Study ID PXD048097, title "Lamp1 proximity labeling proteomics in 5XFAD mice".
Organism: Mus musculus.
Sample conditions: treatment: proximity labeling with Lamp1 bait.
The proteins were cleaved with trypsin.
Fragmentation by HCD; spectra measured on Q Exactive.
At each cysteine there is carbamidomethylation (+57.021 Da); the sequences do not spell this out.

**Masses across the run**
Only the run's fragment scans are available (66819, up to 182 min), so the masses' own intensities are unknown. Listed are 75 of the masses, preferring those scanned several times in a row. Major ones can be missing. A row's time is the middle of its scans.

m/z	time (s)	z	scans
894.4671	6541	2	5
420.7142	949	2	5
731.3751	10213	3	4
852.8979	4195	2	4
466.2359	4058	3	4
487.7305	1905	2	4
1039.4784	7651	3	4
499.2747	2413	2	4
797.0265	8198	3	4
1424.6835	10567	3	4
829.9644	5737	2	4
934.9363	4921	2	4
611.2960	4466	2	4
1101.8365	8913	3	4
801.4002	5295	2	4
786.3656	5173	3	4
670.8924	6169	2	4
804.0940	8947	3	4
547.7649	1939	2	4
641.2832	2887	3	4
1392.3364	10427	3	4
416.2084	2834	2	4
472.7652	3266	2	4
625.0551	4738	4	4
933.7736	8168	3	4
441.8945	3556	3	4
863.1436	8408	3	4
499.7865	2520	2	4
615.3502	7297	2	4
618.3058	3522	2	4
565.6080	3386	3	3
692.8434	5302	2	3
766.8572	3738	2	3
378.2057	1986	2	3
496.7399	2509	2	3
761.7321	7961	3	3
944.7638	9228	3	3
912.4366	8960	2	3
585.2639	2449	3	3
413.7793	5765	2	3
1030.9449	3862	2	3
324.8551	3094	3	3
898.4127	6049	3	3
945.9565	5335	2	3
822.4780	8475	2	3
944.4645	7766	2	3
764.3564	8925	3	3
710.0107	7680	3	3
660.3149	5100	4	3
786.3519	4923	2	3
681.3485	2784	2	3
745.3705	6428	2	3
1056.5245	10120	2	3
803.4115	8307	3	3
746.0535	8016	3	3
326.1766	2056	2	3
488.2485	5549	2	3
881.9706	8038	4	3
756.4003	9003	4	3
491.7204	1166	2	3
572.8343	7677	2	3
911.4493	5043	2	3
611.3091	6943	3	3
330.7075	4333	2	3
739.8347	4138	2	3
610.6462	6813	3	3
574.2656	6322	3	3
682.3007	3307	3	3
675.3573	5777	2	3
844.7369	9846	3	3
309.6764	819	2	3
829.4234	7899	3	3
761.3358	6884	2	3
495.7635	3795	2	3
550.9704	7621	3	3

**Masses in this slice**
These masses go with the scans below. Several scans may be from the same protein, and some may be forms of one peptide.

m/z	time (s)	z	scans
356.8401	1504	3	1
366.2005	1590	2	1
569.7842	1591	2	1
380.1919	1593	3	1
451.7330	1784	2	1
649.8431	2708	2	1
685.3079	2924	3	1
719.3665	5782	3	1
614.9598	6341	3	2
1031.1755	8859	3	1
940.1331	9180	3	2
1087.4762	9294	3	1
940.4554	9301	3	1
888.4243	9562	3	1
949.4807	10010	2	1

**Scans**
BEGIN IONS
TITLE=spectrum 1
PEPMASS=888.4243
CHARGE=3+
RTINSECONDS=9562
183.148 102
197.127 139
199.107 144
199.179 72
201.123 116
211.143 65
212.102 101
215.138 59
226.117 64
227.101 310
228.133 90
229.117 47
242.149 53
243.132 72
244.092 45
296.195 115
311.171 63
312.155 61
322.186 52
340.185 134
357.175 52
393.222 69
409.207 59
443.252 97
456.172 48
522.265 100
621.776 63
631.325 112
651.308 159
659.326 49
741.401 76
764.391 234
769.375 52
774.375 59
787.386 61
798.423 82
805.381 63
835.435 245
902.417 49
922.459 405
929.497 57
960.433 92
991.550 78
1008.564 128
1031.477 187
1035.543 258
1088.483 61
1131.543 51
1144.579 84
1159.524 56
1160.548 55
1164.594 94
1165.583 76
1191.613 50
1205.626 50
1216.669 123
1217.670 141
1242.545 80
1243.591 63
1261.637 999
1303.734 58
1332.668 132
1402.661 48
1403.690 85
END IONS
Candidates:
  LSLESEGAN[Deamidated]EGATAAPELSALEEAFR: 95%
Source protein: Tubulin polymerization-promoting protein (Tppp, Q7TQD2)
Interpreted peaks: 199.107 [int(PE-CO)] | 201.123 [b2] | 215.138 [int(LE-CO)] | 227.101 [int(PE)] | 243.132 [int(LE)] | 244.092 [int(GAN[Deamidated])] | 296.195 [b3-H2O] | 322.186 [y2] | 340.185 [int(PEL)] | 393.222 [y3] | 409.207 [y7-H2O(2+)] | 443.252 [b4] | 522.265 [y4] | 631.325 [y11(2+)] | 651.308 [y5] | 659.326 [b6] | 764.391 [y6] | 769.375 [b8-H2O] | 787.386 [b8] | 835.435 [y7] | 902.417 [b9] | 922.459 [y8] | 1035.543 [y9] | 1088.483 [b11] | 1159.524 [b12] | 1164.594 [y10] | 1242.545 [b13-H2O] | 1261.637 [y11] | 1332.668 [y12] | 1402.661 [b15] | 1403.690 [y13]

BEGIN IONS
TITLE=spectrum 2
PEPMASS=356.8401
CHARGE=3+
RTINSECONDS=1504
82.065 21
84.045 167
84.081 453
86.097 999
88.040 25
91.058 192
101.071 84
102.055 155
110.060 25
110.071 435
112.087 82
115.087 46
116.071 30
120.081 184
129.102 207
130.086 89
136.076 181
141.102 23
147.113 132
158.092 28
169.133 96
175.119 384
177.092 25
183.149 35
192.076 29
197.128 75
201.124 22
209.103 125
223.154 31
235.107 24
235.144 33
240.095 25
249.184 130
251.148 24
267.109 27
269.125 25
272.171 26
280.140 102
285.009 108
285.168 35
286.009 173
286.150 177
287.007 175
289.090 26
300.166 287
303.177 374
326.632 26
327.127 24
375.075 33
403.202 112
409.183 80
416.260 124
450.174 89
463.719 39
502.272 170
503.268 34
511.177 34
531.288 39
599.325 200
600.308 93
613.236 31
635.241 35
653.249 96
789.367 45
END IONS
Candidates:
  AAHEEDLQR: 99%
Source protein: Rootletin (Crocc, Q8CJ40)
Interpreted peaks: 84.045 [E-H2O immonium] | 86.097 [L/I immonium] | 88.040 [D immonium] | 101.071 [Q immonium] | 102.055 [E immonium] | 110.071 [H immonium] | 112.087 [R-NH3 immonium] | 115.087 [a2] | 158.092 [y1-NH3] | 175.119 [y1] | 209.103 [int(AH)] | 267.109 [int(HE)] | 280.140 [b3] | 285.168 [y2-H2O] | 286.150 [y2-NH3] | 303.177 [y2] | 327.127 [b6(2+)] | 409.183 [b4] | 416.260 [y3] | 463.719 [y7(2+)] | 511.177 [int(HEED)] | 531.288 [y4] | 635.241 [b6-H2O] | 653.249 [b6] | 789.367 [y6]

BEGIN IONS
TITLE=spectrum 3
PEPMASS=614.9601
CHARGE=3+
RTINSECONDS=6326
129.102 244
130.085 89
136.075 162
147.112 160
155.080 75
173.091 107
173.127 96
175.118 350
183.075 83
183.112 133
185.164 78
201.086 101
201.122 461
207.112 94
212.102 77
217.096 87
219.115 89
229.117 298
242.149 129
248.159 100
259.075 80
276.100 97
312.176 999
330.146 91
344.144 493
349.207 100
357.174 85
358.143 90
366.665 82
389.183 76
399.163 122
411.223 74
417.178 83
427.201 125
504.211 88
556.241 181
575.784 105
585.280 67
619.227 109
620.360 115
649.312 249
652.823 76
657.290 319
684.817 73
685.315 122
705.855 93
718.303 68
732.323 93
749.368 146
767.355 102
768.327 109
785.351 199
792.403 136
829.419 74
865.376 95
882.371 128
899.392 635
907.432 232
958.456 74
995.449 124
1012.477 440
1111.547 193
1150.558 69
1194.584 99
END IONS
Candidates:
  IDDLQM[Oxidation]VLNQTEDHR: 99%
Source protein: V-type proton ATPase 116 kDa subunit a 1 (Atp6v0a1, Q9Z1G4)
Interpreted peaks: 175.118 [y1] | 201.122 [a2] | 229.117 [b2] | 242.149 [int(LQ)] | 276.100 [int(QM[Oxidation])] | 312.176 [y2] | 344.144 [b3] | 357.174 [int(DLQ)] | 389.183 [int(LQM[Oxidation])] | 427.201 [y3] | 504.211 [int(DLQM[Oxidation])] | 556.241 [y4] | 585.280 [b5] | 657.290 [y5] | 684.817 [y11-H2O(2+)] | 685.315 [y11-NH3(2+)] | 732.323 [b6] | 768.327 [y6-NH3] | 785.351 [y6] | 882.371 [y7-NH3] | 899.392 [y7] | 995.449 [y8-NH3] | 1012.477 [y8] | 1111.547 [y9] | 1194.584 [y10-CH4SO]
Further peaks fit a co-eluting peptide: EAFSLFDKDGDGTITTK (3+, m/z 615.64): 147.112 [y1] | 201.086 [b2] | 248.159 [y2] | 349.207 [y3] | 620.360 [y6] | 792.403 [y8] | 907.432 [y9] | 1150.558 [y11]

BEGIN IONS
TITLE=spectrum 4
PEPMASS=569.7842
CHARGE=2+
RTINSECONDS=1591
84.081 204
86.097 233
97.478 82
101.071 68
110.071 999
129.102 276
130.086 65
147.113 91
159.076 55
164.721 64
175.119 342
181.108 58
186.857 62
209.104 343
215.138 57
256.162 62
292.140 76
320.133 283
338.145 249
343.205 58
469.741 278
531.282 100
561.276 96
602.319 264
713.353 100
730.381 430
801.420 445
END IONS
Candidates:
  EAHAQALQDR: 99%
Source protein: Rootletin (Crocc, Q8CJ40)
Interpreted peaks: 86.097 [L/I immonium] | 101.071 [Q immonium] | 110.071 [H immonium] | 175.119 [y1] | 181.108 [int(AH-CO)] | 209.104 [int(AH)] | 320.133 [b3-H2O] | 338.145 [b3] | 469.741 [y8(2+)] | 531.282 [y4] | 561.276 [precursor-NH3(2+)] | 602.319 [y5] | 713.353 [y6-NH3] | 730.381 [y6] | 801.420 [y7]

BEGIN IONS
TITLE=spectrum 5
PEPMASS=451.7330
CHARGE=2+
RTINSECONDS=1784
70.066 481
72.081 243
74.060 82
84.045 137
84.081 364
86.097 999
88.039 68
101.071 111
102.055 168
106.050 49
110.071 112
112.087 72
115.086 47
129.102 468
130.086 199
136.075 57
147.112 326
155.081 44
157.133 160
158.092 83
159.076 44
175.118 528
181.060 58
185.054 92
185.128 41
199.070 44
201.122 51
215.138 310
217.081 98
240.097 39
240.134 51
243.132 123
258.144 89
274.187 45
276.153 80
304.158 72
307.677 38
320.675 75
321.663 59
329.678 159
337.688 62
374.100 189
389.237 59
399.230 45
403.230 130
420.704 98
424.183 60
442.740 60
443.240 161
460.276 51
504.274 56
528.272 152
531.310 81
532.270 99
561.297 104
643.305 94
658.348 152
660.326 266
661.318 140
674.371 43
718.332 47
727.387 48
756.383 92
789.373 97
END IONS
Candidates:
  LEQEVER: 99%
Source protein: Rootletin (Crocc, Q8CJ40) (or a close relative)
Interpreted peaks: 72.081 [V immonium] | 84.045 [E-H2O immonium] | 86.097 [L/I immonium] | 101.071 [Q immonium] | 102.055 [E immonium] | 112.087 [R-NH3 immonium] | 158.092 [y1-NH3] | 175.118 [y1] | 215.138 [a2] | 243.132 [b2] | 304.158 [y2] | 321.663 [y5-H2O(2+)] | 403.230 [y3] | 532.270 [y4] | 643.305 [y5-NH3] | 660.326 [y5] | 789.373 [y6]

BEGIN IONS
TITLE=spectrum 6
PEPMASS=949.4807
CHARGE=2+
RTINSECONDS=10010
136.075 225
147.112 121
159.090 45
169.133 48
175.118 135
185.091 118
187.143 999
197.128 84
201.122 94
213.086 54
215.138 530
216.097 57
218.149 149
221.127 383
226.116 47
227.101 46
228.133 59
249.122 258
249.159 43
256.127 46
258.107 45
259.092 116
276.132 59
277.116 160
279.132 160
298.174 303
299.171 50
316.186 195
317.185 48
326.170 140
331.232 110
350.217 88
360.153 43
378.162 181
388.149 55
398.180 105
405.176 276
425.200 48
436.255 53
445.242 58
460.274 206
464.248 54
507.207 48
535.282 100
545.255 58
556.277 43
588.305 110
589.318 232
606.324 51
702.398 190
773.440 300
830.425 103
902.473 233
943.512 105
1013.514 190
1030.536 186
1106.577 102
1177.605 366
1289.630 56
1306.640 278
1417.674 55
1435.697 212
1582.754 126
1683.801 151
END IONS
Candidates:
  TITFEQ[Deamidated]FQEALEELAK: 99%
Source protein: Tubulin polymerization-promoting protein (Tppp, Q7TQD2)
Interpreted peaks: 147.112 [y1] | 187.143 [a2] | 197.128 [b2-H2O] | 201.122 [y2-NH3] | 215.138 [b2] | 218.149 [y2] | 221.127 [int(TF-CO)] | 249.122 [int(TF)] | 258.107 [int(QE)] | 259.092 [int(EQ[Deamidated])] | 276.132 [int(FQ)] | 277.116 [int(FE)] | 298.174 [b3-H2O] | 316.186 [b3] | 331.232 [y3] | 360.153 [int(TFE-H2O)] | 378.162 [int(TFE)] | 405.176 [int(Q[Deamidated]FQ)] | 445.242 [b4-H2O] | 460.274 [y4] | 507.207 [int(TFEQ[Deamidated])] | 589.318 [y5] | 702.398 [y6] | 773.440 [y7] | 902.473 [y8] | 1013.514 [y9-NH3] | 1030.536 [y9] | 1177.605 [y10] | 1289.630 [y11-NH3] | 1306.640 [y11] | 1417.674 [y12-H2O] | 1435.697 [y12] | 1582.754 [y13] | 1683.801 [y14]

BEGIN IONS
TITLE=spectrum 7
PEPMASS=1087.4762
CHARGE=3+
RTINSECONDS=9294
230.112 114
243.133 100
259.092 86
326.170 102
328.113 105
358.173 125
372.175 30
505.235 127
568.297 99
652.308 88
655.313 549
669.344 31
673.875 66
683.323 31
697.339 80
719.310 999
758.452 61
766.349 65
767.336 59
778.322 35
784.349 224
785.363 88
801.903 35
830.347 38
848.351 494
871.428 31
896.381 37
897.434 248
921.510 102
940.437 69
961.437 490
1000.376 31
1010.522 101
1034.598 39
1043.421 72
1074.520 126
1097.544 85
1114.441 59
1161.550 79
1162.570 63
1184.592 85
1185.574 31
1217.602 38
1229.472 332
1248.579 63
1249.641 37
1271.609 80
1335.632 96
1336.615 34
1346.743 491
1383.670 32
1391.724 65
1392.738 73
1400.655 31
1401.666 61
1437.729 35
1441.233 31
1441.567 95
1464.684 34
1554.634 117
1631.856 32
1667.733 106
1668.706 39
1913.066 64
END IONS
Candidates:
  TQQFFDEM[Oxidation]ADPDLLEESSSLLEPNEM[Oxidation]GR: 99%
Source protein: a variant or close relative of V-type proton ATPase 116 kDa subunit a 1 (Atp6v0a1, Q9Z1G4)
Interpreted peaks: 230.112 [b2] | 243.133 [int(LE)] | 259.092 [int(EE)] | 326.170 [int(PDL)] | 328.113 [int(DPD)] | 358.173 [b3] | 372.175 [int(LEE)] | 505.235 [b4] | 568.297 [int(PDLLE)] | 652.308 [b5] | 655.313 [y6-CH4SO] | 697.339 [int(PDLLEE)] | 719.310 [y6] | 767.336 [b6] | 830.347 [y7-H2O] | 848.351 [y7] | 896.381 [b7] | 897.434 [y8-CH4SO] | 961.437 [y8] | 1010.522 [y9-CH4SO] | 1043.421 [b8] | 1074.520 [y9] | 1114.441 [b9] | 1161.550 [y10] | 1184.592 [y11-CH4SO] | 1229.472 [b10] | 1248.579 [y11] | 1271.609 [y12-CH4SO] | 1335.632 [y12] | 1400.655 [y13-CH4SO] | 1441.567 [b12] | 1464.684 [y13] | 1554.634 [b13] | 1667.733 [b14]

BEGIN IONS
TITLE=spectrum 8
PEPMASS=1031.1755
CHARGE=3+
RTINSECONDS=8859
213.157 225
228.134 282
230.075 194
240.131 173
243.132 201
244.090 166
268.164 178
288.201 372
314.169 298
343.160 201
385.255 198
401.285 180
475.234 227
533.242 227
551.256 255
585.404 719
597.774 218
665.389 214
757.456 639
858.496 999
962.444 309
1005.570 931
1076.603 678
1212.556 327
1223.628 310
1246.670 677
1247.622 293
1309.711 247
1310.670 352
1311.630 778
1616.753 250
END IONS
Candidates:
  ASPGHTPGCVTFVLNDQSM[Oxidation]AFTGDALLIR: 90%
Source protein: Persulfide dioxygenase ETHE1, mitochondrial (Ethe1, Q9DCM0)
Interpreted peaks: 213.157 [int(VL)] | 228.134 [a3] | 230.075 [int(ND)] | 244.090 [int(DQ)] | 288.201 [y2] | 343.160 [int(LND)] | 401.285 [y3] | 533.242 [b11(2+)] | 551.256 [b6] | 585.404 [y5] | 597.774 [b12-H2O(2+)] | 757.456 [y7] | 858.496 [y8] | 1005.570 [y9] | 1076.603 [y10] | 1212.556 [b12] | 1223.628 [y11] | 1246.670 [y12-CH4SO] | 1310.670 [y12] | 1311.630 [b13]

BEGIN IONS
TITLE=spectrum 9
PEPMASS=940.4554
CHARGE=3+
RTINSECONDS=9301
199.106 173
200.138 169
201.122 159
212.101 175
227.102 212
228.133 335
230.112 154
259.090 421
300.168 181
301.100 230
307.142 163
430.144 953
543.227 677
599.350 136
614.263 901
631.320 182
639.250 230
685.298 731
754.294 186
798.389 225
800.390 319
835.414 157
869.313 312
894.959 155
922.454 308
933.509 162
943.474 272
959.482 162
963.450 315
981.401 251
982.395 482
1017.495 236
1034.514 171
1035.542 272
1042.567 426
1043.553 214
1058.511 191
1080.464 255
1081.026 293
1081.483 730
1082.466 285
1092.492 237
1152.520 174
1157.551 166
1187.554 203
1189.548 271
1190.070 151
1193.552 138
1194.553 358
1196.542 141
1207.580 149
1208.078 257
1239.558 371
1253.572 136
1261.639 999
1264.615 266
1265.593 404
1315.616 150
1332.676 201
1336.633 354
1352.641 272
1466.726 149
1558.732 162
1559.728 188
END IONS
Compared with scan 1, the neutral mass is about 156.09 Da heavier. Recurring here: scan 1's y8, y9, y11, y11(2+) and y12. Shifted by that mass: scan 1's b4 to 599.350 (b5 here), b8 to 943.474 (b9 here), b9 to 1058.511 (b10 here), b12 to 1315.616 (b13 here), b15 to 1558.732 (b16 here).
Candidates:
  RLSLESEGAN[Deamidated]EGATAAPELSALEEAFR: 90%
Source protein: Tubulin polymerization-promoting protein (Tppp, Q7TQD2)
Interpreted peaks: 599.350 [b5] | 631.320 [y11(2+)] | 798.389 [b7-NH3] | 922.454 [y8] | 943.474 [b9] | 1035.542 [y9] | 1058.511 [b10] | 1187.554 [b11] | 1261.639 [y11] | 1315.616 [b13] | 1332.676 [y12] | 1558.732 [b16] | 1559.728 [b16+i]

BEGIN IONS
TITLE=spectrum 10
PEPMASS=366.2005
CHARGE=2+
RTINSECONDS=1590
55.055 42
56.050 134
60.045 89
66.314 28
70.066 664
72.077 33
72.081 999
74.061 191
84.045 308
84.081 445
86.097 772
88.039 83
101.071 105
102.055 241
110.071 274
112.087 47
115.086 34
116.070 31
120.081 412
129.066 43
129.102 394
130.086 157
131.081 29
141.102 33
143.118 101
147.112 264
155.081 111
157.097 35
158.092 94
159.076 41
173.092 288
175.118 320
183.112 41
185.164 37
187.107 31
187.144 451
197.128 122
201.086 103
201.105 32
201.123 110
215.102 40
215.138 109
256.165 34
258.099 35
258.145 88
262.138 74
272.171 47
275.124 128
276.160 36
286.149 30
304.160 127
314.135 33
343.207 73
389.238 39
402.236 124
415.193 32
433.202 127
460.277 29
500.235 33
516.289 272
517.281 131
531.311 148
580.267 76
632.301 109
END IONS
Candidates:
  AEAALEK: 95%
Source protein: Rootletin (Crocc, Q8CJ40)
Interpreted peaks: 84.045 [E-H2O immonium] | 84.081 [K-NH3 immonium] | 86.097 [L/I immonium] | 102.055 [E immonium] | 129.102 [y1-H2O] | 130.086 [y1-NH3] | 147.112 [y1] | 173.092 [a2] | 201.086 [b2] | 258.145 [y2-H2O] | 389.238 [y3] | 460.277 [y4] | 531.311 [y5]

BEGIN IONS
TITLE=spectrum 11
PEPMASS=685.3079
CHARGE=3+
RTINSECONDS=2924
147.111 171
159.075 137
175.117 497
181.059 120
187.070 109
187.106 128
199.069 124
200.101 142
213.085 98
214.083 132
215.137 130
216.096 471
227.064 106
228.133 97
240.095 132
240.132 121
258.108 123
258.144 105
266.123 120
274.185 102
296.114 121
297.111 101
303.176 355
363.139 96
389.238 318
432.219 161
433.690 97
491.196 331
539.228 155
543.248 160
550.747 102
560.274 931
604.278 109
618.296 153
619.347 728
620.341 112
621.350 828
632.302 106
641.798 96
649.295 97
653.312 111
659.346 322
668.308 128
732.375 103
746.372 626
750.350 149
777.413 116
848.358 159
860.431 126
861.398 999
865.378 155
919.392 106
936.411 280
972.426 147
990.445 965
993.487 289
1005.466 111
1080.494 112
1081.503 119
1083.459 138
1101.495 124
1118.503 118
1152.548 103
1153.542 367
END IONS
Candidates:
  QHNQLEDAQEDSVQEGAR: 99%
Source protein: Rootletin (Crocc, Q8CJ40)
Interpreted peaks: 159.075 [int(DA-CO)] | 175.117 [y1] | 187.070 [int(DA)] | 187.106 [int(SV)] | 200.101 [int(AQ)] | 228.133 [int(VQ)] | 240.095 [int(QE-H2O)] | 258.108 [int(QE)] | 266.123 [b2] | 303.176 [y3] | 363.139 [b3-NH3] | 432.219 [y4] | 491.196 [b4-NH3] | 543.248 [y5-NH3] | 550.747 [y10-H2O(2+)] | 560.274 [y5] | 604.278 [b5-NH3] | 659.346 [y6] | 746.372 [y7] | 750.350 [b6] | 848.358 [b7-NH3] | 861.398 [y8] | 865.378 [b7] | 919.392 [b8-NH3] | 936.411 [b8] | 972.426 [y9-H2O] | 990.445 [y9] | 1118.503 [y10]

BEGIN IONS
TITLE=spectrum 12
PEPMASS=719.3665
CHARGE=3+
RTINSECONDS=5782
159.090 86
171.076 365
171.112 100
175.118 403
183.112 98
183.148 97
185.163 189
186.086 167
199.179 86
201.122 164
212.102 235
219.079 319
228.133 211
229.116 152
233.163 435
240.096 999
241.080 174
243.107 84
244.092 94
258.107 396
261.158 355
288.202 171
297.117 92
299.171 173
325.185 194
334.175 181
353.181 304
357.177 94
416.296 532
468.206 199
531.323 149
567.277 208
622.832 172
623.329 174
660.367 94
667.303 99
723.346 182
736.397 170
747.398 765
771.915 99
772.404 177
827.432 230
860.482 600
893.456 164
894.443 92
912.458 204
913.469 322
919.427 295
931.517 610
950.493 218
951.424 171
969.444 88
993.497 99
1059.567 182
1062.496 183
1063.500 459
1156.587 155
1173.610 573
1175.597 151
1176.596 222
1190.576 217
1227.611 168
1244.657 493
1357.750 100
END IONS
Candidates:
  EQLDQANLANQALSEDIRK: 99%
Source protein: Rootletin (Crocc, Q8CJ40)
Interpreted peaks: 183.112 [int(LS-H2O)] | 186.086 [int(AN)] | 201.122 [int(LS)] | 228.133 [int(NL)] | 229.116 [int(LD)] | 240.096 [b2-H2O] | 241.080 [b2-NH3] | 243.107 [int(NQ)] | 244.092 [int(DQ)] | 258.107 [b2] | 299.171 [int(ANL)] | 353.181 [b3-H2O] | 357.177 [int(QLD)] | 416.296 [y3] | 468.206 [b4-H2O] | 531.323 [y4] | 622.832 [y11(2+)] | 623.329 [y11(2+)+i] | 660.367 [y5] | 667.303 [b6-H2O] | 736.397 [y13(2+)] | 747.398 [y6] | 771.915 [y14(2+)] | 827.432 [y15-NH3(2+)] | 860.482 [y7] | 893.456 [y16(2+)] | 931.517 [y8] | 1059.567 [y9] | 1156.587 [y10-NH3] | 1173.610 [y10] | 1244.657 [y11] | 1357.750 [y12]

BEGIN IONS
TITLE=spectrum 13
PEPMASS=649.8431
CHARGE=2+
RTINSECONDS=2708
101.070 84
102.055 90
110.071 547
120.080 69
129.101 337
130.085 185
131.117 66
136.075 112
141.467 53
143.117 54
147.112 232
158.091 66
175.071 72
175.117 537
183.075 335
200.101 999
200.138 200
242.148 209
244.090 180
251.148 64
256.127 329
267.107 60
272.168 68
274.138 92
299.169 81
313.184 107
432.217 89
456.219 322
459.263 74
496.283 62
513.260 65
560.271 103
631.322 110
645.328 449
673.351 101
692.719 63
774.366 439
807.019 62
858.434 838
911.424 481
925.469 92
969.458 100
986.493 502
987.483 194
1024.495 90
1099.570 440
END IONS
Candidates:
  AQLQGQLQQER: 99%
Source protein: Rootletin (Crocc, Q8CJ40)
Interpreted peaks: 101.070 [Q immonium] | 102.055 [E immonium] | 158.091 [y1-NH3] | 175.117 [y1] | 183.075 [b2-NH3] | 200.101 [b2] | 242.148 [int(QL)] | 299.169 [int(LQG)] | 313.184 [b3] | 432.217 [y3] | 560.271 [y4] | 673.351 [y5] | 858.434 [y7] | 969.458 [y8-NH3] | 986.493 [y8] | 1099.570 [y9]
Further peaks fit a co-eluting peptide: SSVLHEGEGNIR (2+, m/z 649.33): 175.071 [b2] | 274.138 [b3] | 459.263 [y4] | 645.328 [y6] | 774.366 [y7] | 911.424 [y8]

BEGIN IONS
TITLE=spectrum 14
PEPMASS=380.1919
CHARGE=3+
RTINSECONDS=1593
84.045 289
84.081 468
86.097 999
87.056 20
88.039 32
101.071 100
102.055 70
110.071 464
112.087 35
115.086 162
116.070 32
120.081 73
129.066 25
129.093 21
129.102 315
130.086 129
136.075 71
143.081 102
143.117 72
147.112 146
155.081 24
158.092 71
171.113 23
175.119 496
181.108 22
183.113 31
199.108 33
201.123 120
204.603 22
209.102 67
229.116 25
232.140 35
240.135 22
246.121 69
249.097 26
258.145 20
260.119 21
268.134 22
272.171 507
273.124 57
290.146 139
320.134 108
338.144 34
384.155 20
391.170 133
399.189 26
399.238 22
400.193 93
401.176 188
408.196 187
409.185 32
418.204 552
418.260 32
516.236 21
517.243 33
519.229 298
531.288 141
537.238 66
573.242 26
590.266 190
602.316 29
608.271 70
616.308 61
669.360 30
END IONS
The same neutral mass as scan 4, at another charge and at about the same time. The peaks in common include scan 4's b3, y1, y4 and y5.
Candidates:
  EAHAQALQDR: 99%
Source protein: Rootletin (Crocc, Q8CJ40)
Interpreted peaks: 84.045 [E-H2O immonium] | 86.097 [L/I immonium] | 88.039 [D immonium] | 101.071 [Q immonium] | 102.055 [a1] | 110.071 [H immonium] | 112.087 [R-NH3 immonium] | 158.092 [y1-NH3] | 175.119 [y1] | 181.108 [int(AH-CO)] | 209.102 [int(AH)] | 260.119 [b5-H2O(2+)] | 273.124 [y2-NH3] | 290.146 [y2] | 320.134 [b3-H2O] | 338.144 [b3] | 391.170 [b4-H2O] | 400.193 [y3-H2O] | 401.176 [y3-NH3] | 408.196 [int(AHAQ)] | 409.185 [b4] | 418.204 [y3] | 519.229 [b5-H2O] | 531.288 [y4] | 537.238 [b5] | 590.266 [b6-H2O] | 602.316 [y5] | 608.271 [b6]

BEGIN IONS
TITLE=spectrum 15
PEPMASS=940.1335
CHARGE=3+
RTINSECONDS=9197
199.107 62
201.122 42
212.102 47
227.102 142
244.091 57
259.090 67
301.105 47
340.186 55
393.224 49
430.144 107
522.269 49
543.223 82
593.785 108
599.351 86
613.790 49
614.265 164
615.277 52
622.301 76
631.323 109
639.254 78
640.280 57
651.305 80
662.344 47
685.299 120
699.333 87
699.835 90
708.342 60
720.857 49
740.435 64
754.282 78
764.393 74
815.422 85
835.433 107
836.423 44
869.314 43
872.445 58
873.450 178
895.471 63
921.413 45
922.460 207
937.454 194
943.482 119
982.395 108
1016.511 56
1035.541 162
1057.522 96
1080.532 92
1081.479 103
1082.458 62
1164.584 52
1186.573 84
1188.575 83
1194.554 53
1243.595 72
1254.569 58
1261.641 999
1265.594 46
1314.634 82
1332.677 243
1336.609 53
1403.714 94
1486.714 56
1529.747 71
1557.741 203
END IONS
Against scan 9, the neutral mass is about 0.97 Da lighter. Shared peaks include that scan's b5, b9, y8, y9, y11, y11(2+) and y12. Shifted by that mass: that scan's b10 to 1057.522, b11 to 1186.573, b13 to 1314.634, b16 to 1557.741.
Candidates:
  RLSLESEGANEGATAAPELSALEEAFR: 99%
Source protein: Tubulin polymerization-promoting protein (Tppp, Q7TQD2)
Interpreted peaks: 199.107 [int(PE-CO)] | 201.122 [int(LS)] | 227.102 [int(PE)] | 244.091 [int(NE)] | 259.090 [int(EE)] | 340.186 [int(PEL)] | 393.224 [y3] | 522.269 [y4] | 593.785 [b11(2+)] | 599.351 [b5] | 613.790 [b12-NH3(2+)] | 622.301 [b12(2+)] | 631.323 [y11(2+)] | 651.305 [y5] | 699.333 [b14-H2O(2+)] | 699.835 [b14-NH3(2+)] | 708.342 [b14(2+)] | 764.393 [y6] | 815.422 [b7] | 835.433 [y7] | 872.445 [b8] | 922.460 [y8] | 943.482 [b9] | 1035.541 [y9] | 1057.522 [b10] | 1164.584 [y10] | 1186.573 [b11] | 1243.595 [b12] | 1261.641 [y11] | 1314.634 [b13] | 1332.677 [y12] | 1403.714 [y13] | 1486.714 [b15] | 1529.747 [a16] | 1557.741 [b16]

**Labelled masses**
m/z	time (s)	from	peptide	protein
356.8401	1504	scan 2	AAHEEDLQR	Crocc
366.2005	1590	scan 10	AEAALEK	Crocc
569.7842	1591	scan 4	EAHAQALQDR	Crocc
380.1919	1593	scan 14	EAHAQALQDR	Crocc
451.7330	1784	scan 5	LEQEVER	Crocc (or a close relative)
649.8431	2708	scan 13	AQLQGQLQQER	Crocc
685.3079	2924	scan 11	QHNQLEDAQEDSVQEGAR	Crocc
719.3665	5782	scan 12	EQLDQANLANQALSEDIRK	Crocc
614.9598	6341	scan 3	IDDLQM[Oxidation]VLNQTEDHR	Atp6v0a1
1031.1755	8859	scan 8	ASPGHTPGCVTFVLNDQSM[Oxidation]AFTGDALLIR	Ethe1
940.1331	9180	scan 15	RLSLESEGANEGATAAPELSALEEAFR	Tppp
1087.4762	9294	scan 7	TQQFFDEM[Oxidation]ADPDLLEESSSLLEPNEM[Oxidation]GR	a variant or close relative of Atp6v0a1
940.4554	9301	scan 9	RLSLESEGAN[Deamidated]EGATAAPELSALEEAFR	Tppp
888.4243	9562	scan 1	LSLESEGAN[Deamidated]EGATAAPELSALEEAFR	Tppp
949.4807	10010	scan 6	TITFEQ[Deamidated]FQEALEELAK	Tppp

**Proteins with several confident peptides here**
- Scans 1, 6, 9 and 15: 3 peptides of Tubulin polymerization-promoting protein (Tppp, Q7TQD2). These scans cover residues 29-55 and 109-124 of its 218 residues.
- Scans 2, 4, 5, 10, 11, 12, 13 and 14: 7 peptides of Rootletin (Crocc, Q8CJ40). These scans cover residues 243-261, 355-361, 640-657, 796-802, 990-998, 1015-1025 and 1669-1678 of its 2009 residues. 1 of the peptides could also come from a close relative.
- Scans 3 and 7: 2 peptides of V-type proton ATPase 116 kDa subunit a 1 (Atp6v0a1, Q9Z1G4) or of its close relatives.